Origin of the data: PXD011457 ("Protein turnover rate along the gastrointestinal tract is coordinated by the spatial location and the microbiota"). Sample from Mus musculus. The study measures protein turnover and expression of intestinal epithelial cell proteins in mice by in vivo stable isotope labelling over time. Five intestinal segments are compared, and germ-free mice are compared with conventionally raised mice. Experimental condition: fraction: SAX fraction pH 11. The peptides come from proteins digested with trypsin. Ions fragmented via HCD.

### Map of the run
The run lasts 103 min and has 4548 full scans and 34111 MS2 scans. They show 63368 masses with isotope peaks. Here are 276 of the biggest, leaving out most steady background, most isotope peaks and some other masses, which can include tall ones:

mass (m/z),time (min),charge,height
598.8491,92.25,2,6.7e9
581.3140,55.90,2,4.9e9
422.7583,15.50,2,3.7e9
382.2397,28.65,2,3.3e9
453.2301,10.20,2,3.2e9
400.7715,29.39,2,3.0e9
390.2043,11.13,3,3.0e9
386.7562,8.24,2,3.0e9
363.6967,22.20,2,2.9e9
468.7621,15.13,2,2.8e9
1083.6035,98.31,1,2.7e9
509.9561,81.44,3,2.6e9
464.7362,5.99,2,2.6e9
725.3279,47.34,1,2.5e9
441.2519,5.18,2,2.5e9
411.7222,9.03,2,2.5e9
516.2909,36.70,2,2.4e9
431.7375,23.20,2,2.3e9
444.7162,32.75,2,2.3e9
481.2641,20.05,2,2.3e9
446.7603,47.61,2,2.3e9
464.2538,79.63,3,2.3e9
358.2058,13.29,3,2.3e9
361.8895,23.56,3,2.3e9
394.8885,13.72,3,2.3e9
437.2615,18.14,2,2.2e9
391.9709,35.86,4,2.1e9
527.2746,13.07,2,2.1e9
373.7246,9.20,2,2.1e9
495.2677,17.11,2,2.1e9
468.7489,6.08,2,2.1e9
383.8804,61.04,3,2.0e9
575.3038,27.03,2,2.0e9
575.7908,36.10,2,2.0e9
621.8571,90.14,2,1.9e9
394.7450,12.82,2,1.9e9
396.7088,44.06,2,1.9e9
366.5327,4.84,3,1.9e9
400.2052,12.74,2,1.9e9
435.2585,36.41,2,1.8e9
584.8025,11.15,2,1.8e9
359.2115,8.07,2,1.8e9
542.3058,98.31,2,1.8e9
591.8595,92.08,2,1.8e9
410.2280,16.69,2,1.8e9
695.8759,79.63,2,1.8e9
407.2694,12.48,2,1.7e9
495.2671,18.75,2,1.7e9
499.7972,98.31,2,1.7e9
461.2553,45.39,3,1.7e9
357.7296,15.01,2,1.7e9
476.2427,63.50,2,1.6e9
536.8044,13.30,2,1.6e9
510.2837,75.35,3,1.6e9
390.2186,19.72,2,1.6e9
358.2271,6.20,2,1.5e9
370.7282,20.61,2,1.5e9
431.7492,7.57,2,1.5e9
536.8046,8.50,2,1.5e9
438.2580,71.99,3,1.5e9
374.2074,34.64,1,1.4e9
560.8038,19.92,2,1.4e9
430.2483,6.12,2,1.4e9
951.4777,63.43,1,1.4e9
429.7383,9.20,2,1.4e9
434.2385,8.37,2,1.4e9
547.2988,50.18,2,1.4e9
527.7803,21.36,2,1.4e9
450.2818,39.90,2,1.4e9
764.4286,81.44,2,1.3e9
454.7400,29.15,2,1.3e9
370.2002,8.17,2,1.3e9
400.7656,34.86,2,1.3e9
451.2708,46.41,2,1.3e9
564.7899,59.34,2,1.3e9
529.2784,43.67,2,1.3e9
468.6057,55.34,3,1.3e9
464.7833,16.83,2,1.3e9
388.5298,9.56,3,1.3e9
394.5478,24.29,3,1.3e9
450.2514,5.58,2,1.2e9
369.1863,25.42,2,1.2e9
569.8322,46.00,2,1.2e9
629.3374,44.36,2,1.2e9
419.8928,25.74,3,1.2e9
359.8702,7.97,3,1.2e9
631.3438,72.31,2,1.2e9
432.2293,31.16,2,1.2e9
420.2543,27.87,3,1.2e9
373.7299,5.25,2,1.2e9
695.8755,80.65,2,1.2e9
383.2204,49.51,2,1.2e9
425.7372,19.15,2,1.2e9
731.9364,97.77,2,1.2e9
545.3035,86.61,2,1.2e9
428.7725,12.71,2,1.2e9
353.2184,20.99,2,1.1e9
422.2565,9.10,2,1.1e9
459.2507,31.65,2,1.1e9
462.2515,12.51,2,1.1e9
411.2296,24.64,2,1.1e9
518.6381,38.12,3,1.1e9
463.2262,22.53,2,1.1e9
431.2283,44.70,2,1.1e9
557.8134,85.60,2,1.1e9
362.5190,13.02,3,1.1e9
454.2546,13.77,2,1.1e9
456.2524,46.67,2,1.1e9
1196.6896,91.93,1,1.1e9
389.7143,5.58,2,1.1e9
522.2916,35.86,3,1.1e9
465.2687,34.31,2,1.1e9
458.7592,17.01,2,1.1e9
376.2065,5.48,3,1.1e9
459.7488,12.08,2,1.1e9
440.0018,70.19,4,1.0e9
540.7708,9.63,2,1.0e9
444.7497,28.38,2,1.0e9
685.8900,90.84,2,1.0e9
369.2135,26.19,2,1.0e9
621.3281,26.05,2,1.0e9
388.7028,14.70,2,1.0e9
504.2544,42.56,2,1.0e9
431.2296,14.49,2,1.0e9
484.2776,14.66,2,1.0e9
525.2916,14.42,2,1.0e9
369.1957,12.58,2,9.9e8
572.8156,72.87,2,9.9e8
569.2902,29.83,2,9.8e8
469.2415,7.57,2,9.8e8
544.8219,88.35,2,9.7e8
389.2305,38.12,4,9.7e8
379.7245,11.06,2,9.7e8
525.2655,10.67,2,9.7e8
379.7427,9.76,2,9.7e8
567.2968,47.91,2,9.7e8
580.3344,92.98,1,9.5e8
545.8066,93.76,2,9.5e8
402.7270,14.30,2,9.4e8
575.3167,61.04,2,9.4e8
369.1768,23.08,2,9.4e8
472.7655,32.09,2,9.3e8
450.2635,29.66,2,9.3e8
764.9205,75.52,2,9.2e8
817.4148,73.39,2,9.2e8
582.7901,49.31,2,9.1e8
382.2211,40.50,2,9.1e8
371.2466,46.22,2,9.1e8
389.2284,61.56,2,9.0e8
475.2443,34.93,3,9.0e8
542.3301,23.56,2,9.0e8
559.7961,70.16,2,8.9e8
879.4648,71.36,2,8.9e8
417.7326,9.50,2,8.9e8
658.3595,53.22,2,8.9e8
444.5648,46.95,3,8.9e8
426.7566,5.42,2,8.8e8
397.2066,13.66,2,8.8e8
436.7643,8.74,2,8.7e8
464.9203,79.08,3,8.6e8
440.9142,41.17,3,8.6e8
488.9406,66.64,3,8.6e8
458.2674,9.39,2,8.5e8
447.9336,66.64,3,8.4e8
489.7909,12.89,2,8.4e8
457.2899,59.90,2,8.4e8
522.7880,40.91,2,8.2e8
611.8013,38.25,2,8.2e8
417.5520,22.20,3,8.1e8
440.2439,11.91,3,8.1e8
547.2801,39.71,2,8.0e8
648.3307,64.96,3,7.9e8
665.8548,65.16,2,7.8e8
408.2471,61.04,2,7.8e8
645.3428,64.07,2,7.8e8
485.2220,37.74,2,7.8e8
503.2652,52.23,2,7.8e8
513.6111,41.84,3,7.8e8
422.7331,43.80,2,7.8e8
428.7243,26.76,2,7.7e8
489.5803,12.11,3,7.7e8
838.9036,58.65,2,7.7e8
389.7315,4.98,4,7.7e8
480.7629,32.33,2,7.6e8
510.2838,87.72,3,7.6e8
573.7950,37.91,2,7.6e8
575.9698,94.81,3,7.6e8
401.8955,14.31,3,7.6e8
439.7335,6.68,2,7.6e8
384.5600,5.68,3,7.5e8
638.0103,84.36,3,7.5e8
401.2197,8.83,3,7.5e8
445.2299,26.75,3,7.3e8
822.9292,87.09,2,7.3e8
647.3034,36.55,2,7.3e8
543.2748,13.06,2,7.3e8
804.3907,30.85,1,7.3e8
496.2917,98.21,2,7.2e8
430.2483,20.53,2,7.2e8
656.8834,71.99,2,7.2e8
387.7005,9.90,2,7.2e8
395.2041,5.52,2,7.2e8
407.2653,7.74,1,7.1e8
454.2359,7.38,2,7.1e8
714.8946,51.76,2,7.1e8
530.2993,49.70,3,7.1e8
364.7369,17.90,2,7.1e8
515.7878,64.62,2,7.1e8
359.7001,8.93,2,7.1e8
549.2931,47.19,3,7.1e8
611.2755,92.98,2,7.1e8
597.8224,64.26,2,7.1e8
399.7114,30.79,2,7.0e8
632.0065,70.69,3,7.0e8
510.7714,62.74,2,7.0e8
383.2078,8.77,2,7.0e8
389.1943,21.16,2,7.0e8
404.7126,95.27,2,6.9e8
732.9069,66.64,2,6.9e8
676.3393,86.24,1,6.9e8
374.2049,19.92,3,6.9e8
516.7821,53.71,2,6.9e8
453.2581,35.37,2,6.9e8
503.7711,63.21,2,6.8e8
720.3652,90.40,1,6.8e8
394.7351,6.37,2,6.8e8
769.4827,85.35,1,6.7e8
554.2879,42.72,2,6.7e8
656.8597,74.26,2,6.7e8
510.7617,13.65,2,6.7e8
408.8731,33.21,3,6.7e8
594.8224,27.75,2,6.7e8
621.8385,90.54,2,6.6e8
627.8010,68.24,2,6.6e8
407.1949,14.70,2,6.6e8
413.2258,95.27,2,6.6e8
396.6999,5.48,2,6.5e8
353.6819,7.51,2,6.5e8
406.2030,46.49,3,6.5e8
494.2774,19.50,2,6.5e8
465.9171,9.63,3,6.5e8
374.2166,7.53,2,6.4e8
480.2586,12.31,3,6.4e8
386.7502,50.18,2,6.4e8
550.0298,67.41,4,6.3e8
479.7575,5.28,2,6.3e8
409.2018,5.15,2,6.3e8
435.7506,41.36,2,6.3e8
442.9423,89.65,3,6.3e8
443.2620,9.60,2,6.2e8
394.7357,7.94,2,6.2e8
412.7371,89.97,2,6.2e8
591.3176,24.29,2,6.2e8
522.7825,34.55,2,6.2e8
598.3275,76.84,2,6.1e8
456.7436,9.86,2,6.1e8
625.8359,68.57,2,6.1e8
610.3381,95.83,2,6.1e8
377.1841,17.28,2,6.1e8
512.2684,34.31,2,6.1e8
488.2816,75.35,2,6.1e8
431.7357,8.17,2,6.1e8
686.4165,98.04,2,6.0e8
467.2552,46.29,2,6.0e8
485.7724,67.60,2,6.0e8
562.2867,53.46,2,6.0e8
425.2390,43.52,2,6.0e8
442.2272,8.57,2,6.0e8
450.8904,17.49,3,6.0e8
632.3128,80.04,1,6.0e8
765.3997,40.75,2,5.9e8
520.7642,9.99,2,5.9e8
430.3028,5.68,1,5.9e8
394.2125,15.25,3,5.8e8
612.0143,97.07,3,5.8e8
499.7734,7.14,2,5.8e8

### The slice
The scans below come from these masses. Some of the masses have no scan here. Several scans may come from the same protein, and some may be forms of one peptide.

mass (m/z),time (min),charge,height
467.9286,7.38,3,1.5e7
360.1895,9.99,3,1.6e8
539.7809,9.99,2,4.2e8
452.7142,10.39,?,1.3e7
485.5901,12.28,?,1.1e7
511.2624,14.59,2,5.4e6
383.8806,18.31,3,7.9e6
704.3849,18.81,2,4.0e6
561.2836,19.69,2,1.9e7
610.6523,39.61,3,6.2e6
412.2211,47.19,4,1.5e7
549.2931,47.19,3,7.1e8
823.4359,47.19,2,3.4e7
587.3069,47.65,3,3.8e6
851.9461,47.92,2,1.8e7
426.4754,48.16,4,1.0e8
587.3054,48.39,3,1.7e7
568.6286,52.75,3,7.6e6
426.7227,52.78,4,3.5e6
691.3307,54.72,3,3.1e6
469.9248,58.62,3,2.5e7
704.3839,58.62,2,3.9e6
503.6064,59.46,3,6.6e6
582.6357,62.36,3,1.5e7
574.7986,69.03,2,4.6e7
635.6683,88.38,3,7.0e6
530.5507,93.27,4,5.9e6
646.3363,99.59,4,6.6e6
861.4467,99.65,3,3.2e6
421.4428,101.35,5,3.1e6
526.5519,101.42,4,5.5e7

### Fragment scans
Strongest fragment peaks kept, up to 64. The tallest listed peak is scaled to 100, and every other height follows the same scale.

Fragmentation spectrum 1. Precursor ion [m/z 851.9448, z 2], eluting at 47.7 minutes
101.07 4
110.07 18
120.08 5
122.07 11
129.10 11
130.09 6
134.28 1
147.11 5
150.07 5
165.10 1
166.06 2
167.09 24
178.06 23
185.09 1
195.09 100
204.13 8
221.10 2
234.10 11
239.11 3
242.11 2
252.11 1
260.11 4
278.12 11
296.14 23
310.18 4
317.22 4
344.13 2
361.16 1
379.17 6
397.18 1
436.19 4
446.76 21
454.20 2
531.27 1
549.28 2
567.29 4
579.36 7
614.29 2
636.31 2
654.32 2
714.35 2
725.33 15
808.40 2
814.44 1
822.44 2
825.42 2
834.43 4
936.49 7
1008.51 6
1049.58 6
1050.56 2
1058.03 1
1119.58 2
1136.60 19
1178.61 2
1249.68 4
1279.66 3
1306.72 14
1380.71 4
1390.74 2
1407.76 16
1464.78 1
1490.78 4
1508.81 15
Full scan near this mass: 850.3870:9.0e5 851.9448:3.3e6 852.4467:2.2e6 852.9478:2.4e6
Call: GHTTGLSLNNERLYK (secure, 99%)
Protein: Microsomal triglyceride transfer protein large subunit (Mttp, O08601)
Fragment assignments: 110.07 (immonium H) | 129.10 (y1-H2O) | 130.09 (y1-NH3) | 147.11 (y1) | 167.09 (a2) | 195.09 (b2) | 221.10 (HT-H2O internal) | 239.11 (HT internal) | 278.12 (b3-H2O) | 296.14 (b3) | 310.18 (y2) | 379.17 (b4-H2O) | 397.18 (b4) | 436.19 (b5-H2O) | 454.20 (b5) | 549.28 (b6-H2O) | 567.29 (b6) | 579.36 (y4) | 636.31 (b7-H2O) | 654.32 (b7) | 814.44 (y14-H2O²⁺) | 822.44 (y6) | 936.49 (y7) | 1049.58 (y8) | 1119.58 (y9-NH3) | 1136.60 (y9) | 1249.68 (y10) | 1306.72 (y11) | 1390.74 (y12-NH3) | 1407.76 (y12) | 1490.78 (y13-H2O) | 1508.81 (y13)

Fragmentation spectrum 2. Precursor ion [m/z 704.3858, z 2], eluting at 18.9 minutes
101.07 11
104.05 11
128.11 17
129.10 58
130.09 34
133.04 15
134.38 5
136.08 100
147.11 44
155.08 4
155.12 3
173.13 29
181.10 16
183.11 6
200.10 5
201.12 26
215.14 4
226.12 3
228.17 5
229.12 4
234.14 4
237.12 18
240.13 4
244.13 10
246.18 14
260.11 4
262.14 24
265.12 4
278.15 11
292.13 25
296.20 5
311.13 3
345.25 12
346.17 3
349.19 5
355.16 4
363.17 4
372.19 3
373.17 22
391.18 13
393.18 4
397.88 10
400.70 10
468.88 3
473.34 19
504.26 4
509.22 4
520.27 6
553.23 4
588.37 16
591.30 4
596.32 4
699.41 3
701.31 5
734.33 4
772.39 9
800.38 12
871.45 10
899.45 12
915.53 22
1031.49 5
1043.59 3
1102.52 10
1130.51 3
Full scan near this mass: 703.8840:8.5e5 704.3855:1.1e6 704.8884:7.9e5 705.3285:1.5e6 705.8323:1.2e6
Call: VTYQAQQDKVVK with an M+1 precursor (secure, 99%)
Protein: Microsomal triglyceride transfer protein large subunit (Mttp, O08601)
Fragment assignments: 101.07 (immonium Q) | 129.10 (y1-H2O) | 130.09 (y1-NH3) | 136.08 (immonium Y) | 147.11 (y1) | 173.13 (a2) | 183.11 (b2-H2O) | 200.10 (QA internal) | 201.12 (b2) | 228.17 (y2-H2O) | 237.12 (TY-CO internal) | 244.13 (DK internal) | 246.18 (y2) | 265.12 (TY internal) | 292.13 (YQ internal) | 345.25 (y3) | 346.17 (b3-H2O) | 363.17 (YQA internal) | 372.19 (QDK internal) | 393.18 (TYQ internal) | 473.34 (y4) | 588.37 (y5) | 699.41 (y6-NH3) | 915.53 (y8) | 1043.59 (y9)

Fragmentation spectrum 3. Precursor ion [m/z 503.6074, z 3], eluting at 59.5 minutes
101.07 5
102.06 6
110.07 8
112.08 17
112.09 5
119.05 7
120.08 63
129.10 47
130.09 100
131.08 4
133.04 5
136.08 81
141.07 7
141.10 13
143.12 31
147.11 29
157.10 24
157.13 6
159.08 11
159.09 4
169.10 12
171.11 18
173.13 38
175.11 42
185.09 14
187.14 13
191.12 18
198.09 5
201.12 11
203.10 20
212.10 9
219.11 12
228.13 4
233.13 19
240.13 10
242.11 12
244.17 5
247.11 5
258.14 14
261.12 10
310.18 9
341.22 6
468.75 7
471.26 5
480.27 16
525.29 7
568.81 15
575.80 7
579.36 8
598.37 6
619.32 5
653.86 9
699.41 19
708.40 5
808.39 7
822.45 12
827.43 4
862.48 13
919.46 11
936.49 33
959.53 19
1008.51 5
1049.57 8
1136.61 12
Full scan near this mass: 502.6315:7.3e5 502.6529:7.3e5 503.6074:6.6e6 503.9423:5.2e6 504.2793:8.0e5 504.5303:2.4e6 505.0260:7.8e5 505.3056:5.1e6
Against scan 1, this peptide measures about 194.07 Da lighter. The peaks in common include that scan's y1, y2, y4, y6, y7, y8 and y9. Moved by the same mass: that scan's b4 to 203.10 (b2 here).
Call: TTGLSLNNERLYK (secure, 99%)
Protein: Microsomal triglyceride transfer protein large subunit (Mttp, O08601)
Fragment assignments: 102.06 (immonium E) | 112.09 (immonium R-NH3) | 129.10 (y1-H2O) | 130.09 (y1-NH3) | 131.08 (TG-CO internal) | 136.08 (immonium Y) | 141.07 (TG-H2O internal) | 143.12 (GL-CO internal) | 147.11 (y1) | 159.08 (TG internal) | 171.11 (GL internal) | 173.13 (LS-CO internal) | 175.11 (a2) | 185.09 (b2-H2O) | 201.12 (LS internal) | 203.10 (b2) | 228.13 (LN internal) | 240.13 (GLS-H2O internal) | 242.11 (b3-H2O) | 258.14 (GLS internal) | 310.18 (y2) | 468.75 (y7²⁺) | 525.29 (y8²⁺) | 568.81 (y9²⁺) | 579.36 (y4) | 653.86 (y11²⁺) | 708.40 (y5) | 822.45 (y6) | 919.46 (y7-NH3) | 936.49 (y7) | 1049.57 (y8) | 1136.61 (y9)

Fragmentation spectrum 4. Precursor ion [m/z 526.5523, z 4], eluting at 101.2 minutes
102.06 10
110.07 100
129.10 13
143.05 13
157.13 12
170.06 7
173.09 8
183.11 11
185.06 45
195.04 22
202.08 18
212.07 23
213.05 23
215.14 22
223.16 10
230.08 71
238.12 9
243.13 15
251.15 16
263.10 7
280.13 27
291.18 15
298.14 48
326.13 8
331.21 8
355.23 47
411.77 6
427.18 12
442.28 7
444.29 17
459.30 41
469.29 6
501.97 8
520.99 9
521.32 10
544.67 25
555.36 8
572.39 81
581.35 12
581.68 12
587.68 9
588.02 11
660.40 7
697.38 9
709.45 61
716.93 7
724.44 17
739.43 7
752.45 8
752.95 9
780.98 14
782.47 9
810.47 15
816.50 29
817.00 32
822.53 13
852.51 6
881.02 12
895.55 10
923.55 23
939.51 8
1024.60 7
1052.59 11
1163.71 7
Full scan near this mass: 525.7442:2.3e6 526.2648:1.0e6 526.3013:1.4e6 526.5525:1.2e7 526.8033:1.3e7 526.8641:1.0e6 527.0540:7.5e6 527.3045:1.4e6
Call: DNLEALQRPMLLHLVRGK (secure, 99%)
Protein: Microsomal triglyceride transfer protein large subunit (Mttp, O08601)
Fragment assignments: 102.06 (immonium E) | 110.07 (immonium H) | 129.10 (y1-H2O) | 202.08 (a2) | 212.07 (b2-H2O) | 213.05 (b2-NH3) | 215.14 (LE-CO internal) | 223.16 (LH-CO internal) | 230.08 (b2) | 243.13 (LE internal) | 251.15 (LH internal) | 326.13 (b3-NH3) | 355.23 (y6²⁺) | 411.77 (y7²⁺) | 442.28 (y4-NH3) | 459.30 (y4) | 469.29 (ALQR internal) | 520.99 (y13³⁺) | 521.32 (y13³⁺+i) | 544.67 (y14³⁺) | 555.36 (y5-NH3) | 572.39 (y5) | 587.68 (y15³⁺) | 588.02 (y15³⁺+i) | 709.45 (y6) | 724.44 (y12²⁺) | 780.98 (y13²⁺) | 816.50 (y14²⁺) | 817.00 (y14²⁺+i) | 822.53 (y7) | 881.02 (y15²⁺) | 1163.71 (y10)

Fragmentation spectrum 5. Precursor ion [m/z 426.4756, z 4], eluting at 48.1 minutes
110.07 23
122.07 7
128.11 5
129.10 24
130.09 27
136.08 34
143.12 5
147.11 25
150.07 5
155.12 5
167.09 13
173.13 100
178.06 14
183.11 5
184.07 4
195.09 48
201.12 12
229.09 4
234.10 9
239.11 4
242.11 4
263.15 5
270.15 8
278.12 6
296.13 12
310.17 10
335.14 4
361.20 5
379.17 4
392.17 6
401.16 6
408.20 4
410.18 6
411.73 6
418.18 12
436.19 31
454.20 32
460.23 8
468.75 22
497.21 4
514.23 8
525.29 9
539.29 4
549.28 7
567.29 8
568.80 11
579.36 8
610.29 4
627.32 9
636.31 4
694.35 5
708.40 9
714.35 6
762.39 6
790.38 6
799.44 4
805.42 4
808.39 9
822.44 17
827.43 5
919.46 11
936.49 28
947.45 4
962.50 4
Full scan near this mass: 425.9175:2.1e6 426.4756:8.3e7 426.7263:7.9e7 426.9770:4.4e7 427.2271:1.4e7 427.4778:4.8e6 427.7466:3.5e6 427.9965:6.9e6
The same neutral mass as scan 1, at another charge and at about the same time. Recurring here: that scan's b3, b5, b6, y1, y2, y4, y6 and y7.
Call: GHTTGLSLNNERLYK (secure, 99%)
Protein: Microsomal triglyceride transfer protein large subunit (Mttp, O08601)
Fragment assignments: 110.07 (immonium H) | 129.10 (y1-H2O) | 130.09 (y1-NH3) | 136.08 (immonium Y) | 147.11 (y1) | 167.09 (a2) | 173.13 (LS-CO internal) | 183.11 (LS-H2O internal) | 195.09 (b2) | 201.12 (LS internal) | 229.09 (NN internal) | 239.11 (HT internal) | 278.12 (b3-H2O) | 296.13 (b3) | 310.17 (y2) | 379.17 (b4-H2O) | 411.73 (y6²⁺) | 436.19 (b5-H2O) | 454.20 (b5) | 460.23 (y7-NH3²⁺) | 468.75 (y7²⁺) | 514.23 (NNER internal) | 525.29 (y8²⁺) | 539.29 (a6) | 549.28 (b6-H2O) | 567.29 (b6) | 568.80 (y9²⁺) | 579.36 (y4) | 636.31 (b7-H2O) | 708.40 (y5) | 805.42 (y6-NH3) | 822.44 (y6) | 919.46 (y7-NH3) | 936.49 (y7)

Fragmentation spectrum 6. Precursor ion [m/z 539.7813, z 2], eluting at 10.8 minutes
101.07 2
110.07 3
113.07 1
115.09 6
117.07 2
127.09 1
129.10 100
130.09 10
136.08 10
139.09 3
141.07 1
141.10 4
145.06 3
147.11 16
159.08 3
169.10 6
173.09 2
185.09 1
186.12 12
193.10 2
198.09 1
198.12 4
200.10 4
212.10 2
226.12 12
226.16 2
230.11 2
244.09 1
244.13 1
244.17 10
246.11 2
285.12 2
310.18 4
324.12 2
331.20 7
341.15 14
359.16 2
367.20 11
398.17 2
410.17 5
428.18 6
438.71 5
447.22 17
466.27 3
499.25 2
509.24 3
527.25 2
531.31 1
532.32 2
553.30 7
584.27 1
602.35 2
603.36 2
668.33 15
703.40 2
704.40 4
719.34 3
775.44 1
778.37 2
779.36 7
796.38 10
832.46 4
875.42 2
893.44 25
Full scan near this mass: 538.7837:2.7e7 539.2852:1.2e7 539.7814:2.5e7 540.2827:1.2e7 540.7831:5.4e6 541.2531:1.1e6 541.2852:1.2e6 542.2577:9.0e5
Call: GKPQDSVGYK (secure, 99%)
Protein: Microsomal triglyceride transfer protein large subunit (Mttp, O08601)
Fragment assignments: 101.07 (immonium Q) | 129.10 (y1-H2O) | 130.09 (y1-NH3) | 136.08 (immonium Y) | 147.11 (y1) | 169.10 (b2-NH3) | 186.12 (b2) | 198.12 (PQ-CO internal) | 226.12 (PQ internal) | 226.16 (KP internal) | 244.09 (QD internal) | 244.13 (SVG internal) | 310.18 (y2) | 341.15 (PQD internal) | 359.16 (DSVG internal) | 367.20 (y3) | 428.18 (PQDS internal) | 438.71 (y8-NH3²⁺) | 447.22 (y8²⁺) | 466.27 (y4) | 509.24 (b5-NH3) | 527.25 (PQDSV internal) | 553.30 (y5) | 584.27 (PQDSVG internal) | 668.33 (y6) | 778.37 (y7-H2O) | 779.36 (y7-NH3) | 796.38 (y7) | 875.42 (y8-H2O) | 893.44 (y8)

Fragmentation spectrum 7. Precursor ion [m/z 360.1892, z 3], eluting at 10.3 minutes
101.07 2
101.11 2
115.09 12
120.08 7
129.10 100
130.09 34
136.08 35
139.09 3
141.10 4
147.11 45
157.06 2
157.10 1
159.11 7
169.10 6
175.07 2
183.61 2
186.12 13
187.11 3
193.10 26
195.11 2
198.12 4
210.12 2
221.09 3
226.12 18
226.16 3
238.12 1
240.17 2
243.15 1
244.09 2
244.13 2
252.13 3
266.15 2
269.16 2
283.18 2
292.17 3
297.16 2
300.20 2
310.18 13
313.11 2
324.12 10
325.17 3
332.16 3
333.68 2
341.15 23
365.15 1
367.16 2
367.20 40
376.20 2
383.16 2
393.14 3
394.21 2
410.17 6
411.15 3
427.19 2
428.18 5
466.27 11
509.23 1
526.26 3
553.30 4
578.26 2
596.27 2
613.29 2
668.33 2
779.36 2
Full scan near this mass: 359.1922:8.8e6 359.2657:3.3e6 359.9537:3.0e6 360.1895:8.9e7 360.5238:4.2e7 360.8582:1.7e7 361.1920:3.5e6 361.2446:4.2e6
Same neutral mass as scan 6, at another charge. Recurring here: that scan's b2, y1, y2, y3, y4, y5 and y6.
Call: GKPQDSVGYK (secure, 99%)
Protein: Microsomal triglyceride transfer protein large subunit (Mttp, O08601)
Fragment assignments: 101.07 (immonium Q) | 101.11 (immonium K) | 129.10 (y1-H2O) | 130.09 (y1-NH3) | 136.08 (immonium Y) | 147.11 (y1) | 157.10 (VG internal) | 159.11 (SV-CO internal) | 169.10 (b2-NH3) | 186.12 (b2) | 187.11 (SV internal) | 193.10 (GY-CO internal) | 198.12 (PQ-CO internal) | 221.09 (GY internal) | 226.12 (PQ internal) | 226.16 (KP internal) | 244.09 (QD internal) | 244.13 (SVG internal) | 266.15 (b3-NH3) | 283.18 (b3) | 292.17 (y2-H2O) | 310.18 (y2) | 341.15 (PQD internal) | 367.20 (y3) | 394.21 (b4-NH3) | 428.18 (PQDS internal) | 466.27 (y4) | 509.23 (b5-NH3) | 526.26 (b5) | 553.30 (y5) | 596.27 (b6-NH3) | 613.29 (b6) | 668.33 (y6) | 779.36 (y7-NH3)

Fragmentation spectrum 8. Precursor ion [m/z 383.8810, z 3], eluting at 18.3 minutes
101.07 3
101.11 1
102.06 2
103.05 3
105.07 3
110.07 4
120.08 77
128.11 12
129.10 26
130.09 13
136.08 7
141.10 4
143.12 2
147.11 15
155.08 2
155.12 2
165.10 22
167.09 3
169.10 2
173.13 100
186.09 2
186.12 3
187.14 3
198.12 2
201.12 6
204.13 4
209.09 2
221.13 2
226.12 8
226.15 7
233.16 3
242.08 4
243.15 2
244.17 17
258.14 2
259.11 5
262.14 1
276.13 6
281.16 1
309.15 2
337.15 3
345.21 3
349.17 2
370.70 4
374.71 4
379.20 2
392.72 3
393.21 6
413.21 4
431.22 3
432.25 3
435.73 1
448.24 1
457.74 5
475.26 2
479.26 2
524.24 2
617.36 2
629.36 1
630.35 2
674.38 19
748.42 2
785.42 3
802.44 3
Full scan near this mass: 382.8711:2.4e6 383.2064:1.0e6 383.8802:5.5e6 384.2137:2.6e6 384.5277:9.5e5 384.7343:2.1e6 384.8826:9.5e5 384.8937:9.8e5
Call: SIFQGK[Carbamidomethyl]STPK (probable, 90%)
Protein: Microsomal triglyceride transfer protein large subunit (Mttp, O08601)
Fragment assignments: 101.07 (immonium Q) | 101.11 (immonium K) | 120.08 (immonium F) | 129.10 (y1-H2O) | 130.09 (y1-NH3) | 147.11 (y1) | 173.13 (a2) | 201.12 (b2) | 226.15 (y2-H2O) | 243.15 (GK[Carbamidomethyl] internal) | 244.17 (y2) | 276.13 (FQ internal) | 345.21 (y3) | 392.72 (y7-H2O²⁺) | 393.21 (y7-NH3²⁺) | 431.22 (GK[Carbamidomethyl]ST internal) | 432.25 (y4) | 475.26 (y8²⁺) | 617.36 (y5) | 674.38 (y6) | 785.42 (y7-NH3) | 802.44 (y7)

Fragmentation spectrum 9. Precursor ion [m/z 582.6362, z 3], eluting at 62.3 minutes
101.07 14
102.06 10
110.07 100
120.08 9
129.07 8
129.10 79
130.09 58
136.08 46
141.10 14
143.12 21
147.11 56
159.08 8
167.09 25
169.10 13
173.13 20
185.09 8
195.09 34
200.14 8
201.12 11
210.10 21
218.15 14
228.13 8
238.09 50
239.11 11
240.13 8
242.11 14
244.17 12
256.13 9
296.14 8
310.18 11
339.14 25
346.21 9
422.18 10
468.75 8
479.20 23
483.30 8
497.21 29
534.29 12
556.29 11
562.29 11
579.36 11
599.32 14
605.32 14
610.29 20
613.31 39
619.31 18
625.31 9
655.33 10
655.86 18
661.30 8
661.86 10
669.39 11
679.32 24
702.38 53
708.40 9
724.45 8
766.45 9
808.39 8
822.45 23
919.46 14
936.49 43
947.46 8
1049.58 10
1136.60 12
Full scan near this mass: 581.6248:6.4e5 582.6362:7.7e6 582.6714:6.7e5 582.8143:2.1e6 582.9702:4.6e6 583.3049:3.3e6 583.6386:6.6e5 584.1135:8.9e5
Relative to scan 1, this peptide measures about 43.01 Da heavier. Shared peaks include scan 1's y1, y2, y4, y6, y7, y8 and y9. Moved by the same mass: that scan's b2 to 238.09, b3 to 339.14, b5 to 497.21, b6 to 610.29.
Call: [Carbamyl]-GHTTGLSLNNERLYK (probable, 90%)
Protein: Microsomal triglyceride transfer protein large subunit (Mttp, O08601)
Fragment assignments: 102.06 (immonium E) | 110.07 (immonium H) | 129.10 (y1-H2O) | 130.09 (y1-NH3) | 136.08 (immonium Y) | 147.11 (y1) | 159.08 (TG internal) | 173.13 (LS-CO internal) | 200.14 (LN-CO internal) | 201.12 (LS internal) | 210.10 (a2) | 228.13 (LN internal) | 238.09 (b2) | 239.11 (HT internal) | 310.18 (y2) | 339.14 (b3) | 422.18 (b4-H2O) | 468.75 (y7²⁺) | 479.20 (b5-H2O) | 497.21 (b5) | 562.29 (ERLY internal) | 579.36 (y4) | 610.29 (b6) | 679.32 (b7-H2O) | 708.40 (y5) | 822.45 (y6) | 919.46 (y7-NH3) | 936.49 (y7) | 1049.58 (y8) | 1136.60 (y9)

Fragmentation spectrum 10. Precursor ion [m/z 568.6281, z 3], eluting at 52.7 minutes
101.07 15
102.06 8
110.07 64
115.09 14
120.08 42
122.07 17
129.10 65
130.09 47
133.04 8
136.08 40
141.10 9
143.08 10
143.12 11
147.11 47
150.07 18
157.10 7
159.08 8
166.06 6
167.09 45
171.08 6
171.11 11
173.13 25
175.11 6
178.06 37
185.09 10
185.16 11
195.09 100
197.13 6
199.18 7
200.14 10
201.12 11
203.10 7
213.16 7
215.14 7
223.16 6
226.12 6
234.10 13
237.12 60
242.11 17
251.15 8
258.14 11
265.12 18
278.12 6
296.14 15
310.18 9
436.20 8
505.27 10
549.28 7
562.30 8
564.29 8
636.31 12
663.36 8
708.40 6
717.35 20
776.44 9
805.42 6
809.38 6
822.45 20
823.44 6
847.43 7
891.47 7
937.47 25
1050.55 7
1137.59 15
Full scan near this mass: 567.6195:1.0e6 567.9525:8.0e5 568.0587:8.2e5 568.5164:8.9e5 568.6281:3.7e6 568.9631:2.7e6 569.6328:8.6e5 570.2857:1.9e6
Relative to scan 1, the neutral mass is about 0.99 Da heavier. The peaks in common include that scan's b2, b3, y1, y2 and y6. Moved by the same mass: scan 1's y7 to 937.47, y8 to 1050.55, y9 to 1137.59.
Call: GHTTGLSLN[Deamidated]NERLYK (secure, 98%)
Protein: Microsomal triglyceride transfer protein large subunit (Mttp, O08601)
Fragment assignments: 102.06 (immonium E) | 110.07 (immonium H) | 129.10 (y1-H2O) | 130.09 (y1-NH3) | 136.08 (immonium Y) | 143.12 (GL-CO internal) | 147.11 (y1) | 159.08 (TG internal) | 167.09 (a2) | 171.11 (GL internal) | 173.13 (LS-CO internal) | 175.11 (TT-CO internal) | 185.09 (TT-H2O internal) | 195.09 (b2) | 201.12 (LS internal) | 203.10 (TT internal) | 258.14 (GLS internal) | 278.12 (b3-H2O) | 296.14 (b3) | 310.18 (y2) | 436.20 (b5-H2O) | 549.28 (b6-H2O) | 562.30 (ERLY internal) | 636.31 (b7-H2O) | 708.40 (y5) | 805.42 (y6-NH3) | 822.45 (y6) | 937.47 (y7) | 1050.55 (y8) | 1137.59 (y9)

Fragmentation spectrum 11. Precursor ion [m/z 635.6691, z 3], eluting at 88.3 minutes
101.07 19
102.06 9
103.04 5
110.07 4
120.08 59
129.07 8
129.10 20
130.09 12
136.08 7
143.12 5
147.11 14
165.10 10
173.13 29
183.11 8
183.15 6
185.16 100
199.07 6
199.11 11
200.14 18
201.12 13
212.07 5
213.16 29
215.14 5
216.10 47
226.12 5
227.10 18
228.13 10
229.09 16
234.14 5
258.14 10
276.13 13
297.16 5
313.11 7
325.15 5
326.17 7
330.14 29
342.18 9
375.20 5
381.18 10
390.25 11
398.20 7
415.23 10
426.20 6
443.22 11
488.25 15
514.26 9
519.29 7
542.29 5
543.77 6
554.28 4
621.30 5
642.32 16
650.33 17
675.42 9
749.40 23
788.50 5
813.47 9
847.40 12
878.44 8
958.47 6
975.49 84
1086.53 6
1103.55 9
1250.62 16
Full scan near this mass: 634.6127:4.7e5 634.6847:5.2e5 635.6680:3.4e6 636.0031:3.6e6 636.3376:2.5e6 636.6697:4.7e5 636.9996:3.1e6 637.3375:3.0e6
Call: LVTNNIFQPEVMERSK (secure, 99%)
Protein: Erbin (Erbin, Q80TH2)
Fragment assignments: 101.07 (immonium Q) | 102.06 (immonium E) | 120.08 (immonium F) | 129.10 (y1-H2O) | 130.09 (y1-NH3) | 147.11 (y1) | 173.13 (VT-CO internal) | 183.11 (VT-H2O internal) | 185.16 (a2) | 199.11 (PE-CO internal) | 200.14 (NI-CO internal) | 201.12 (VT internal) | 213.16 (b2) | 216.10 (TN internal) | 226.12 (QP internal) | 227.10 (PE internal) | 228.13 (NI internal) | 229.09 (NN internal) | 234.14 (y2) | 276.13 (FQ internal) | 326.17 (PEV internal) | 330.14 (TNN internal) | 342.18 (NNI internal) | 375.20 (y6²⁺) | 390.25 (y3) | 443.22 (TNNI internal) | 488.25 (y8²⁺) | 519.29 (y4) | 542.29 (b5) | 650.33 (y5) | 749.40 (y6) | 878.44 (y7) | 958.47 (y8-NH3) | 975.49 (y8) | 1086.53 (y9-NH3) | 1103.55 (y9) | 1250.62 (y10)

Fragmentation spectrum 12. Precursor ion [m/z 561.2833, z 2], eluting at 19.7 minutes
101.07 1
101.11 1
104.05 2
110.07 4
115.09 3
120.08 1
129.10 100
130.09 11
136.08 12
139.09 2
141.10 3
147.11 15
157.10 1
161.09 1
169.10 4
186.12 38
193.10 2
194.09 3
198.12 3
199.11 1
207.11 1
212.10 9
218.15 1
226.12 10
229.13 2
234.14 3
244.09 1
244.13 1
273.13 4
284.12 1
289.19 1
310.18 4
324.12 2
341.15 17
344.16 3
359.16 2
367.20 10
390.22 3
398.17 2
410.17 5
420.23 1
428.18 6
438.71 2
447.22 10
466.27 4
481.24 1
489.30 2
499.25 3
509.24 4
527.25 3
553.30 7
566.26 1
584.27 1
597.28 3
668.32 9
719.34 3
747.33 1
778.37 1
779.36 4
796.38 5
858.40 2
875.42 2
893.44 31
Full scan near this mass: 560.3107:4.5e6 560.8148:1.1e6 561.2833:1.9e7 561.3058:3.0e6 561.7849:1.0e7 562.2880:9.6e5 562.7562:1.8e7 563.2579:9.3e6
Against scan 6, this peptide measures about 43.00 Da heavier. The peaks in common include scan 6's y2, y3, y4, y5, y6, y7, y8 and y8²⁺. Moved by the same mass: scan 6's b2 to 229.13.
Call: [Carbamyl]-GKPQDSVGYK (probable, 90%)
Protein: Microsomal triglyceride transfer protein large subunit (Mttp, O08601)
Fragment assignments: 101.07 (immonium Q) | 101.11 (immonium K) | 129.10 (y1-H2O) | 130.09 (y1-NH3) | 136.08 (immonium Y) | 147.11 (y1) | 212.10 (b2-NH3) | 226.12 (SVG-H2O internal) | 229.13 (b2) | 244.13 (SVG internal) | 310.18 (y2) | 341.15 (PQD internal) | 359.16 (DSVG internal) | 367.20 (y3) | 428.18 (PQDS internal) | 438.71 (y8-NH3²⁺) | 447.22 (y8²⁺) | 466.27 (y4) | 527.25 (PQDSV internal) | 553.30 (y5) | 584.27 (PQDSVG internal) | 668.32 (y6) | 778.37 (y7-H2O) | 779.36 (y7-NH3) | 796.38 (y7) | 875.42 (y8-H2O) | 893.44 (y8)

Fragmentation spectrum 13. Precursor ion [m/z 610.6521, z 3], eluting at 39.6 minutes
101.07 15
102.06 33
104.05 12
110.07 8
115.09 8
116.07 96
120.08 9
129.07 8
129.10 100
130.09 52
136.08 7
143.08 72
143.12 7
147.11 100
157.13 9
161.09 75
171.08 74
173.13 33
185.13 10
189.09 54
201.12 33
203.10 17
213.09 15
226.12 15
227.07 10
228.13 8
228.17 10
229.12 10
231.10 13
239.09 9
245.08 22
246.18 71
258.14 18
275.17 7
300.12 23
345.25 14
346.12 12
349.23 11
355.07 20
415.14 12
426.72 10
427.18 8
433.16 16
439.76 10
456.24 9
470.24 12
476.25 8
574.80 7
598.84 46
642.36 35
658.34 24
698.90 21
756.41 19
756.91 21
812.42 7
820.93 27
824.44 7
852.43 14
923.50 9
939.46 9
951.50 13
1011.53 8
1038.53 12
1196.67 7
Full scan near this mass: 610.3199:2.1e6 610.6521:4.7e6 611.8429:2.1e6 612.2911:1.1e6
Call: STEDLSPQRSGPTGAVVK with an M+1 precursor (probable, 90%)
Protein: Erbin (Erbin, Q80TH2)
Fragment assignments: 101.07 (immonium Q) | 102.06 (immonium E) | 129.07 (GA internal) | 129.10 (y1-H2O) | 130.09 (y1-NH3) | 147.11 (y1) | 161.09 (a2) | 171.08 (b2-H2O) | 173.13 (y3²⁺) | 189.09 (b2) | 201.12 (LS internal) | 203.10 (TE-CO internal) | 213.09 (TE-H2O internal) | 226.12 (PQ internal) | 227.07 (ED-H2O internal) | 228.13 (GAV internal) | 228.17 (y2-H2O) | 229.12 (DL internal) | 231.10 (TE internal) | 245.08 (ED internal) | 246.18 (y2) | 300.12 (b3-H2O) | 345.25 (y3) | 346.12 (TED internal) | 415.14 (b4-H2O) | 433.16 (b4) | 598.84 (y12²⁺) | 642.36 (y13²⁺) | 698.90 (y14²⁺) | 756.41 (y15²⁺) | 756.91 (y15²⁺+i) | 812.42 (y16-NH3²⁺) | 820.93 (y16²⁺) | 1196.67 (y12)

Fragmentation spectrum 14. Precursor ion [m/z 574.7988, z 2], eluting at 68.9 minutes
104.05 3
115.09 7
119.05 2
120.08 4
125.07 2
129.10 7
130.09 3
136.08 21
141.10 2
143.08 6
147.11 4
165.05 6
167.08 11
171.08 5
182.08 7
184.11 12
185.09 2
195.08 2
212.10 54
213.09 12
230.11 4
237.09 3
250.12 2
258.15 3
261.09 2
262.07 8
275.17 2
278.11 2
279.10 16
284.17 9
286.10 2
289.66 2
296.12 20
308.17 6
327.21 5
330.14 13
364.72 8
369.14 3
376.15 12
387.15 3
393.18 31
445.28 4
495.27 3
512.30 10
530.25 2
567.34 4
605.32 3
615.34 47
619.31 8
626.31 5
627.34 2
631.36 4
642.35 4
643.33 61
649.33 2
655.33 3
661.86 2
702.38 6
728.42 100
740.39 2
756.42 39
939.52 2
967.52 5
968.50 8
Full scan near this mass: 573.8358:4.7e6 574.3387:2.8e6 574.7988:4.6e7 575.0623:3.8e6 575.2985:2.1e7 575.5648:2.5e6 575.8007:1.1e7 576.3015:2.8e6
Call: IGRANMIPNY (secure, 99%)
Protein: RIKEN cDNA 2010106E10 gene (2010106E10Rik, A2ANY3)
Fragment assignments: 104.05 (immonium M) | 136.08 (immonium Y) | 182.08 (y1) | 278.11 (y2-H2O) | 279.10 (y2-NH3) | 296.12 (y2) | 327.21 (b3) | 376.15 (y3-NH3) | 393.18 (y3) | 495.27 (b5-NH3) | 512.30 (b5) | 615.34 (a6) | 626.31 (b6-NH3) | 643.33 (b6) | 728.42 (a7) | 756.42 (b7) | 939.52 (a9) | 967.52 (b9)

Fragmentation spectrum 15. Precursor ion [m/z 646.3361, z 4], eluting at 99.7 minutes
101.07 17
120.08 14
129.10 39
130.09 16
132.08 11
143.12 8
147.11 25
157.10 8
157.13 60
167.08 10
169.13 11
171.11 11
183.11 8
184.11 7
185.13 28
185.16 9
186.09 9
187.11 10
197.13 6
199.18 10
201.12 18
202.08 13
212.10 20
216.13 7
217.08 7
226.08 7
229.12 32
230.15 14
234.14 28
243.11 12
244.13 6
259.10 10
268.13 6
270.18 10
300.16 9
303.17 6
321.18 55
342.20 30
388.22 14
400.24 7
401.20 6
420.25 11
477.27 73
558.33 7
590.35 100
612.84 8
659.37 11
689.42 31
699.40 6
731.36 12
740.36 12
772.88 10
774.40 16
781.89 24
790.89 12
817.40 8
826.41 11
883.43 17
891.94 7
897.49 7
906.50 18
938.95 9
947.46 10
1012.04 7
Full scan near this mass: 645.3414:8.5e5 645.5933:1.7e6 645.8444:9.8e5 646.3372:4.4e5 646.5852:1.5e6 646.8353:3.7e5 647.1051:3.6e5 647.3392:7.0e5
Call: ALDTC[Carbamidomethyl]KIERSGFTTANQVLGVSSK (secure, 99%)
Protein: Microsomal triglyceride transfer protein large subunit (Mttp, O08601)
Fragment assignments: 101.07 (immonium Q) | 120.08 (immonium F) | 129.10 (y1-H2O) | 130.09 (y1-NH3) | 143.12 (LG-CO internal) | 147.11 (y1) | 157.10 (GV internal) | 157.13 (a2) | 171.11 (LG internal) | 185.13 (b2) | 186.09 (AN internal) | 187.11 (VS internal) | 201.12 (LD-CO internal) | 216.13 (y2-H2O) | 217.08 (DT internal) | 229.12 (LD internal) | 234.14 (y2) | 243.11 (NQ internal) | 244.13 (GVS internal) | 270.18 (VLG internal) | 300.16 (b3) | 303.17 (y3-H2O) | 321.18 (y3) | 400.24 (y8-H2O²⁺) | 401.20 (b4) | 420.25 (y4) | 477.27 (y5) | 590.35 (y6) | 689.42 (y7) | 731.36 (b13-H2O²⁺) | 740.36 (b13²⁺) | 781.89 (b14-H2O²⁺) | 790.89 (b14²⁺) | 817.40 (b15-H2O²⁺) | 826.41 (b15²⁺) | 883.43 (b16²⁺) | 938.95 (b17-NH3²⁺) | 947.46 (b17²⁺)

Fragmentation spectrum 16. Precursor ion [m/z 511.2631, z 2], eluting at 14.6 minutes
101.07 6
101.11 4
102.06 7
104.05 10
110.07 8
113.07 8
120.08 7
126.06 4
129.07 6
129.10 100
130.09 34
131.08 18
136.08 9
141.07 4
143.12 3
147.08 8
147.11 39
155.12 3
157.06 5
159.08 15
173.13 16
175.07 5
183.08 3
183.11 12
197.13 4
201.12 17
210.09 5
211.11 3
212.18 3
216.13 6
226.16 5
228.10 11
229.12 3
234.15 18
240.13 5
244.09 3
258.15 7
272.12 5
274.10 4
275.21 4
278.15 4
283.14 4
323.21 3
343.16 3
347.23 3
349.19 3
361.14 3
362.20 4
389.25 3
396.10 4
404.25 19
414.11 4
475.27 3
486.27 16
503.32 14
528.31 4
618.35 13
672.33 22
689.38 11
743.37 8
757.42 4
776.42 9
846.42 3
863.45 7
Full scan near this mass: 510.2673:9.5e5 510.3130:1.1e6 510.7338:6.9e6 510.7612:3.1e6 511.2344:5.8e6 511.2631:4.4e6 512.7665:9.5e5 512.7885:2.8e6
Call: ASSSADVGISK (secure, 99%)
Protein: Erbin (Erbin, Q80TH2)
Fragment assignments: 101.11 (immonium K) | 129.10 (y1-H2O) | 130.09 (y1-NH3) | 131.08 (a2) | 141.07 (b2-H2O) | 147.11 (y1) | 159.08 (b2) | 216.13 (y2-H2O) | 228.10 (b3-H2O) | 234.15 (y2) | 240.13 (GIS-H2O internal) | 258.15 (GIS internal) | 272.12 (DVG internal) | 274.10 (SAD internal) | 343.16 (ADVG internal) | 347.23 (y3) | 361.14 (SSAD internal) | 404.25 (y4) | 503.32 (y5) | 618.35 (y6) | 689.38 (y7) | 776.42 (y8) | 846.42 (y9-NH3) | 863.45 (y9)

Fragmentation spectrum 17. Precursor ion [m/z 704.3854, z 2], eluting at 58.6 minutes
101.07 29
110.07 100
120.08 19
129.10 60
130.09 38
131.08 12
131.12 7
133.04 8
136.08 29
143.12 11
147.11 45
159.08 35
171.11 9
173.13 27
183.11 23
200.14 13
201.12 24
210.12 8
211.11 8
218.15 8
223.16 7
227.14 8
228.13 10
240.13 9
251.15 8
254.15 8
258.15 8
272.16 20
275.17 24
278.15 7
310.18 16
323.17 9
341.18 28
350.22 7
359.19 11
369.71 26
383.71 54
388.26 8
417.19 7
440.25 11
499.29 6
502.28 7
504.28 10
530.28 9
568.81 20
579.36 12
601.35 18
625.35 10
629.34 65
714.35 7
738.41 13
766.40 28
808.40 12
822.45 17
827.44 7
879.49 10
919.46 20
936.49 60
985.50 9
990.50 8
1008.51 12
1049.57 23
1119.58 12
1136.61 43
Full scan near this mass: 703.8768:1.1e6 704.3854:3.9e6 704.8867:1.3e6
Compared with scan 3, the neutral mass is about 101.04 Da lighter. The peaks in common include that scan's y1, y2, y4, y6, y7, y8, y9 and y9²⁺.
Call: TGLSLNNERLYK (secure, 99%)
Protein: Microsomal triglyceride transfer protein large subunit (Mttp, O08601)
Fragment assignments: 129.10 (y1-H2O) | 130.09 (y1-NH3) | 131.08 (a2) | 136.08 (immonium Y) | 147.11 (y1) | 159.08 (b2) | 240.13 (GLS-H2O internal) | 254.15 (b3-H2O) | 258.15 (GLS internal) | 272.16 (b3) | 310.18 (y2) | 341.18 (b4-H2O) | 359.19 (b4) | 568.81 (y9²⁺) | 579.36 (y4) | 625.35 (y10²⁺) | 822.45 (y6) | 919.46 (y7-NH3) | 936.49 (y7) | 985.50 (b9) | 1049.57 (y8) | 1119.58 (y9-NH3) | 1136.61 (y9)

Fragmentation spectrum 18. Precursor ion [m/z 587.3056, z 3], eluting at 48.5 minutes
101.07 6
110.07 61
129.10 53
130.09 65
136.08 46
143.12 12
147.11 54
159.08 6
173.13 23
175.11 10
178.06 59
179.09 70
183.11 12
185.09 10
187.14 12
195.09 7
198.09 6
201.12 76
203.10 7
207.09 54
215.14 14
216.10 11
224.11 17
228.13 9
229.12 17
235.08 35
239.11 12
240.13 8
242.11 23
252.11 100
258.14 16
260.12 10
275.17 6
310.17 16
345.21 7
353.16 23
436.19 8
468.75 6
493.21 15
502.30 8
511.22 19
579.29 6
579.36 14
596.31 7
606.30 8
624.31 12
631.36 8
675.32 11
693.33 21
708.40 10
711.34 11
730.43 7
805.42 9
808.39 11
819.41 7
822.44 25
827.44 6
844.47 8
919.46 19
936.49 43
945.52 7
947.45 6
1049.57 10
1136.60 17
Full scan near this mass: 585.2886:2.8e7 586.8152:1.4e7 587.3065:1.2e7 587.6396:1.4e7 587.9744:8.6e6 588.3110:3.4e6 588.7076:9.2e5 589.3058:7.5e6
Against scan 1, the neutral mass is about 57.02 Da heavier. The peaks in common include scan 1's y1, y2, y4, y6, y7, y8 and y9. Moved by the same mass: scan 1's b2 to 252.11, b3 to 353.16, b5 to 511.22, b6 to 624.31, b7 to 711.34.
Call: [Carbamidomethyl]-GHTTGLSLNNERLYK (favoured, 65%); or GH[Carbamidomethyl]TTGLSLNNERLYK (outside chance, 5%); or anything else (outside chance, 30%)
Protein: Microsomal triglyceride transfer protein large subunit (Mttp, O08601), if the peptide is right
Fragment assignments (best match): 110.07 (immonium H) | 129.10 (y1-H2O) | 130.09 (y1-NH3) | 136.08 (immonium Y) | 147.11 (y1) | 159.08 (TG internal) | 173.13 (LS-CO internal) | 175.11 (TT-CO internal) | 183.11 (LS-H2O internal) | 185.09 (TT-H2O internal) | 201.12 (LS internal) | 203.10 (TT internal) | 224.11 (a2) | 228.13 (LN internal) | 239.11 (HT internal) | 240.13 (GLS-H2O internal) | 242.11 (TTG-H2O internal) | 252.11 (b2) | 258.14 (GLS internal) | 260.12 (TTG internal) | 310.17 (y2) | 353.16 (b3) | 436.19 (b4-H2O) | 468.75 (y7²⁺) | 493.21 (b5-H2O) | 511.22 (b5) | 579.36 (y4) | 596.31 (a6) | 606.30 (b6-H2O) | 624.31 (b6) | 693.33 (b7-H2O) | 708.40 (y5) | 711.34 (b7) | 805.42 (y6-NH3) | 822.44 (y6) | 919.46 (y7-NH3) | 936.49 (y7) | 1049.57 (y8) | 1136.60 (y9)

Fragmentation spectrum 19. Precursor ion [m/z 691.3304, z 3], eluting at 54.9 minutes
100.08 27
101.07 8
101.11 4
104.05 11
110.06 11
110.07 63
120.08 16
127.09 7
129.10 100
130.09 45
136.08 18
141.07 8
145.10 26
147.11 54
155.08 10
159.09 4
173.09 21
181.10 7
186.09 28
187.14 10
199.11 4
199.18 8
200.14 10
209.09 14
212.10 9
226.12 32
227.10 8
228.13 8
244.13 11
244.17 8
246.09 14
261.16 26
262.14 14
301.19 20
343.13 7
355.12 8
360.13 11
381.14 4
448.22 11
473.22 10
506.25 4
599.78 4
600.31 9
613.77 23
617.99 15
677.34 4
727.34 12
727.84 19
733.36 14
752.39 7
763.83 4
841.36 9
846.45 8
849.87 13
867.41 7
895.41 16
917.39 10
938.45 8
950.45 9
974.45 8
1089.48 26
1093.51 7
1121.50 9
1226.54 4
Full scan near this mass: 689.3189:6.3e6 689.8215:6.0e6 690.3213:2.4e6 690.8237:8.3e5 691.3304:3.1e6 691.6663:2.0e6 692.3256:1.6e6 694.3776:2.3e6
Call: ATSDDSRQLDHINMNINK (secure, 99%)
Protein: Erbin (Erbin, Q80TH2)
Fragment assignments: 101.07 (immonium Q) | 101.11 (immonium K) | 104.05 (immonium M) | 110.07 (immonium H) | 129.10 (y1-H2O) | 130.09 (y1-NH3) | 145.10 (a2) | 147.11 (y1) | 155.08 (b2-H2O) | 173.09 (b2) | 200.14 (IN-CO internal) | 228.13 (IN internal) | 244.13 (y2-NH3) | 246.09 (NM internal) | 261.16 (y2) | 360.13 (NMN internal) | 473.22 (INMN internal) | 613.77 (b11²⁺) | 727.34 (b13²⁺) | 727.84 (b13²⁺+i) | 733.36 (y6) | 841.36 (b15-NH3²⁺) | 846.45 (y7) | 849.87 (b15²⁺) | 950.45 (y16²⁺) | 974.45 (b9) | 1089.48 (b10) | 1226.54 (b11)

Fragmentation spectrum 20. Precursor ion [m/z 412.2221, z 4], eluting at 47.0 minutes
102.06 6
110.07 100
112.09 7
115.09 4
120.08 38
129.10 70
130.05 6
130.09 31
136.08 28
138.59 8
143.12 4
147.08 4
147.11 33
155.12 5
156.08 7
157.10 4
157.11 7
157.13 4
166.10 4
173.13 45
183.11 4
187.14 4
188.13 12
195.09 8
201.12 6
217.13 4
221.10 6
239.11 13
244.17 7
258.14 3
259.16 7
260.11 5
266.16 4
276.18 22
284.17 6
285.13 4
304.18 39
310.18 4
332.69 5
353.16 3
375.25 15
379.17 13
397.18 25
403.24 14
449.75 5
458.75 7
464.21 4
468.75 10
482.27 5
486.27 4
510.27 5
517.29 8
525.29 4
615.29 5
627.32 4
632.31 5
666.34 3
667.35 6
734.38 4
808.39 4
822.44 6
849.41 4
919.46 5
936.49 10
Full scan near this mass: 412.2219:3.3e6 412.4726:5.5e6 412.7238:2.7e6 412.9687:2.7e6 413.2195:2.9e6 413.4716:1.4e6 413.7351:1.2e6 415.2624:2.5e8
Against scan 5, the neutral mass is about 57.01 Da lighter. The peaks in common include that scan's y1, y2, y6, y7, y7²⁺ and y8²⁺. Shifted by that mass: scan 5's b3 to 239.11 (b2 here), b5 to 397.18 (b4 here), b6 to 510.27 (b5 here).
Call: HTTGLSLNNERLYK (secure, 99%)
Protein: Microsomal triglyceride transfer protein large subunit (Mttp, O08601)
Fragment assignments: 102.06 (immonium E) | 110.07 (immonium H) | 112.09 (immonium R-NH3) | 129.10 (y1-H2O) | 130.09 (y1-NH3) | 136.08 (immonium Y) | 147.08 (y2-NH3²⁺) | 147.11 (y1) | 221.10 (b2-H2O) | 239.11 (b2) | 258.14 (GLS internal) | 310.18 (y2) | 379.17 (b4-H2O) | 397.18 (b4) | 468.75 (y7²⁺) | 482.27 (a5) | 510.27 (b5) | 525.29 (y8²⁺) | 822.44 (y6) | 919.46 (y7-NH3) | 936.49 (y7)

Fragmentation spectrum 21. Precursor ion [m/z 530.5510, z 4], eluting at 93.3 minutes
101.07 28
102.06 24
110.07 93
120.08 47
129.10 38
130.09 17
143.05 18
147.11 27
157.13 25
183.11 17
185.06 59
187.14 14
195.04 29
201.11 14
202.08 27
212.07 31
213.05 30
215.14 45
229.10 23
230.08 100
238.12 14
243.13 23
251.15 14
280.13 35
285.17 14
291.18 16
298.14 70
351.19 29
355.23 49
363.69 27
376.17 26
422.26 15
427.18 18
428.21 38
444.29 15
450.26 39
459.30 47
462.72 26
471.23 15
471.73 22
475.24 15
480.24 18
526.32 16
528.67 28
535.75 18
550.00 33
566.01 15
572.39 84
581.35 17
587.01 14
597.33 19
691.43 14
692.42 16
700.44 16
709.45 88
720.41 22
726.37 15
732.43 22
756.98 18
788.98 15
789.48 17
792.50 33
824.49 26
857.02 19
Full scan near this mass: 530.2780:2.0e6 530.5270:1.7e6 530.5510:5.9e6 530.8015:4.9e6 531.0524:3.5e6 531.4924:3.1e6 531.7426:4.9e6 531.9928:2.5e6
Relative to scan 4, this peptide measures about 15.99 Da heavier. Recurring here: that scan's b2, y4, y5, y6 and y6²⁺. Shifted by that mass, divided by the ion's charge: scan 4's y12²⁺ to 732.43, y13²⁺ to 788.98, y13³⁺ to 526.32, y14²⁺ to 824.49, y14³⁺ to 550.00.
Call: DNLEALQRPM[Oxidation]LLHLVRGK (probable, 90%)
Protein: Microsomal triglyceride transfer protein large subunit (Mttp, O08601)
Fragment assignments: 101.07 (immonium Q) | 102.06 (immonium E) | 110.07 (immonium H) | 129.10 (y1-H2O) | 130.09 (y1-NH3) | 147.11 (y1) | 202.08 (a2) | 212.07 (b2-H2O) | 213.05 (b2-NH3) | 230.08 (b2) | 355.23 (y6²⁺) | 459.30 (y4) | 526.32 (y13³⁺) | 550.00 (y14³⁺) | 572.39 (y5) | 692.42 (y6-NH3) | 700.44 (y12-CH4SO²⁺) | 709.45 (y6) | 732.43 (y12²⁺) | 756.98 (y13-CH4SO²⁺) | 788.98 (y13²⁺) | 789.48 (y13²⁺+i) | 792.50 (y14-CH4SO²⁺) | 824.49 (y14²⁺)
Probable co-eluting peptide: RGHVFEESQVAGTPMFVVK, charge 4, m/z 530.28; its peaks: 351.19 (b3) | 450.26 (b4) | 597.33 (b5) | 720.41 (y6) | 726.37 (b6)

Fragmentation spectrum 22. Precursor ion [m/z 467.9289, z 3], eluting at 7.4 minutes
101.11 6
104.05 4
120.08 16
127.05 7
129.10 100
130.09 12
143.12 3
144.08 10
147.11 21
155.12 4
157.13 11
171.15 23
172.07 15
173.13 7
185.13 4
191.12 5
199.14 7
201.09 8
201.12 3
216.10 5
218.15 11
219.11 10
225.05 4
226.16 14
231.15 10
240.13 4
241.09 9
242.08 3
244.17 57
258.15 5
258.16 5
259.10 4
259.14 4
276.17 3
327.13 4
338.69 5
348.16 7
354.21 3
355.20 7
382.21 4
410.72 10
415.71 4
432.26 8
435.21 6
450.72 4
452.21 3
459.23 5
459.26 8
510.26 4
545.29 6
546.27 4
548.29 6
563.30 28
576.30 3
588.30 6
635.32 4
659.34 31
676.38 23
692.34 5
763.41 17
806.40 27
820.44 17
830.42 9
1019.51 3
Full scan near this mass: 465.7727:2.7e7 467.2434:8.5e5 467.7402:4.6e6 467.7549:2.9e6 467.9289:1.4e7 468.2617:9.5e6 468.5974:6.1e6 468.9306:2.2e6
Call: VVALSNNKKDDAK (probable, 90%)
Protein: Erbin (Erbin, Q80TH2)
Fragment assignments: 101.11 (immonium K) | 129.10 (y1-H2O) | 130.09 (y1-NH3) | 147.11 (y1) | 171.15 (a2) | 199.14 (b2) | 201.12 (y2-NH3) | 218.15 (y2) | 510.26 (y9²⁺) | 576.30 (y5) | 1019.51 (y9)

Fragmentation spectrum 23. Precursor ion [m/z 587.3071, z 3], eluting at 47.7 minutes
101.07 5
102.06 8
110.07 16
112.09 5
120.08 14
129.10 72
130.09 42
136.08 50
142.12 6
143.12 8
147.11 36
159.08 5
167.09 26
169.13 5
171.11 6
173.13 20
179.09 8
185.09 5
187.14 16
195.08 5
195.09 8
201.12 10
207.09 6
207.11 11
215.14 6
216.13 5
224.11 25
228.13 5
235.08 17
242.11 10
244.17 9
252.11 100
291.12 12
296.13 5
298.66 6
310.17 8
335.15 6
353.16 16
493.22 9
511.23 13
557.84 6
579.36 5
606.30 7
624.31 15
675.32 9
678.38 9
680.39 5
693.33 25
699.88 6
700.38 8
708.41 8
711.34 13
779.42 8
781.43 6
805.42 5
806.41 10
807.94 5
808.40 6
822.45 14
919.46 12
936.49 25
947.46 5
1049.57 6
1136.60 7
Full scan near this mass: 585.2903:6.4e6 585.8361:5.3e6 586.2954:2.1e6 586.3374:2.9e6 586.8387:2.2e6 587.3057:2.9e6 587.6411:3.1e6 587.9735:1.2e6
Compared with scan 1, this peptide measures about 57.02 Da heavier. Recurring here: that scan's y1, y2, y4, y6, y7, y8 and y9. Shifted by that mass: that scan's b2 to 252.11, b3 to 353.16, b5 to 511.23, b6 to 624.31, b7 to 711.34.
Call: [Carbamidomethyl]-GHTTGLSLNNERLYK (favoured, 70%); or GH[Carbamidomethyl]TTGLSLNNERLYK (outside chance, 5%); or anything else (outside chance, 25%)
Protein: Microsomal triglyceride transfer protein large subunit (Mttp, O08601), if the peptide is right
Fragment assignments (best match): 102.06 (immonium E) | 110.07 (immonium H) | 112.09 (immonium R-NH3) | 129.10 (y1-H2O) | 130.09 (y1-NH3) | 136.08 (immonium Y) | 143.12 (GL-CO internal) | 147.11 (y1) | 159.08 (TG internal) | 171.11 (GL internal) | 173.13 (LS-CO internal) | 201.12 (LS internal) | 224.11 (a2) | 228.13 (LN internal) | 252.11 (b2) | 310.17 (y2) | 335.15 (b3-H2O) | 353.16 (b3) | 493.22 (b5-H2O) | 511.23 (b5) | 579.36 (y4) | 606.30 (b6-H2O) | 624.31 (b6) | 693.33 (b7-H2O) | 708.41 (y5) | 711.34 (b7) | 805.42 (y6-NH3) | 806.41 (b8-H2O) | 822.45 (y6) | 919.46 (y7-NH3) | 936.49 (y7) | 1049.57 (y8) | 1136.60 (y9)

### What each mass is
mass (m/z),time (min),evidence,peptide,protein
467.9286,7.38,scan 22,VVALSNNKKDDAK,Erbin
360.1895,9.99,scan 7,GKPQDSVGYK,Mttp
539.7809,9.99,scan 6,GKPQDSVGYK,Mttp
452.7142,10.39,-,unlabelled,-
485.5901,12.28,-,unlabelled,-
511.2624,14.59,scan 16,ASSSADVGISK,Erbin
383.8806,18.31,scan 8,SIFQGK[Carbamidomethyl]STPK,Mttp
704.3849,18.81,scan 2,VTYQAQQDKVVK with an M+1 precursor,Mttp
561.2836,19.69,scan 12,[Carbamyl]-GKPQDSVGYK,Mttp
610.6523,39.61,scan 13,STEDLSPQRSGPTGAVVK with an M+1 precursor,Erbin
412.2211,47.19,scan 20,HTTGLSLNNERLYK,Mttp
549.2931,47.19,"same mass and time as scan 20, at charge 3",HTTGLSLNNERLYK,Mttp
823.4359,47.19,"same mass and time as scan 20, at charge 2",HTTGLSLNNERLYK,Mttp
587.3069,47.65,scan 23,[Carbamidomethyl]-GHTTGLSLNNERLYK (uncertain),"Mttp, if the peptide is right"
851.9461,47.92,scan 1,GHTTGLSLNNERLYK,Mttp
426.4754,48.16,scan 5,GHTTGLSLNNERLYK,Mttp
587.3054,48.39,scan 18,[Carbamidomethyl]-GHTTGLSLNNERLYK (uncertain),"Mttp, if the peptide is right"
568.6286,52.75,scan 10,GHTTGLSLN[Deamidated]NERLYK,Mttp
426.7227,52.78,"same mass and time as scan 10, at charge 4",GHTTGLSLN[Deamidated]NERLYK,Mttp
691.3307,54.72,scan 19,ATSDDSRQLDHINMNINK,Erbin
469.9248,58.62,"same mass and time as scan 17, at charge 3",TGLSLNNERLYK,Mttp
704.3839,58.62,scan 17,TGLSLNNERLYK,Mttp
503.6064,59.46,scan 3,TTGLSLNNERLYK,Mttp
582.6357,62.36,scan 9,[Carbamyl]-GHTTGLSLNNERLYK,Mttp
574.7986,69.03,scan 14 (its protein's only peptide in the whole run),IGRANMIPNY,RIKEN cDNA 2010106E10 gene (A2ANY3) (rests on one peptide)
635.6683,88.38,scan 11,LVTNNIFQPEVMERSK,Erbin
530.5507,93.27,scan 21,DNLEALQRPM[Oxidation]LLHLVRGK,Mttp
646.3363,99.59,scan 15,ALDTC[Carbamidomethyl]KIERSGFTTANQVLGVSSK,Mttp
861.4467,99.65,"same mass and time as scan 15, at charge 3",ALDTC[Carbamidomethyl]KIERSGFTTANQVLGVSSK,Mttp
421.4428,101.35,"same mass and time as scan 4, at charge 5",DNLEALQRPMLLHLVRGK,Mttp
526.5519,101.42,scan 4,DNLEALQRPMLLHLVRGK,Mttp

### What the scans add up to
- Scans 1, 2, 3, 4, 5, 6, 7, 8, 9, 10, 12, 15, 17, 20 and 21: 9 peptides of Microsomal triglyceride transfer protein large subunit (Mttp, O08601). These scans cover residues 21-35, 49-58, 100-109, 114-131, 176-187 and 190-213 of its 894 residues. Scans 18 and 23 may belong here too.
- Scans 11, 13, 16, 19 and 22: 5 peptides of Erbin (Erbin, Q80TH2). These scans cover residues 623-635, 749-782 and 838-866 of its 1402 residues.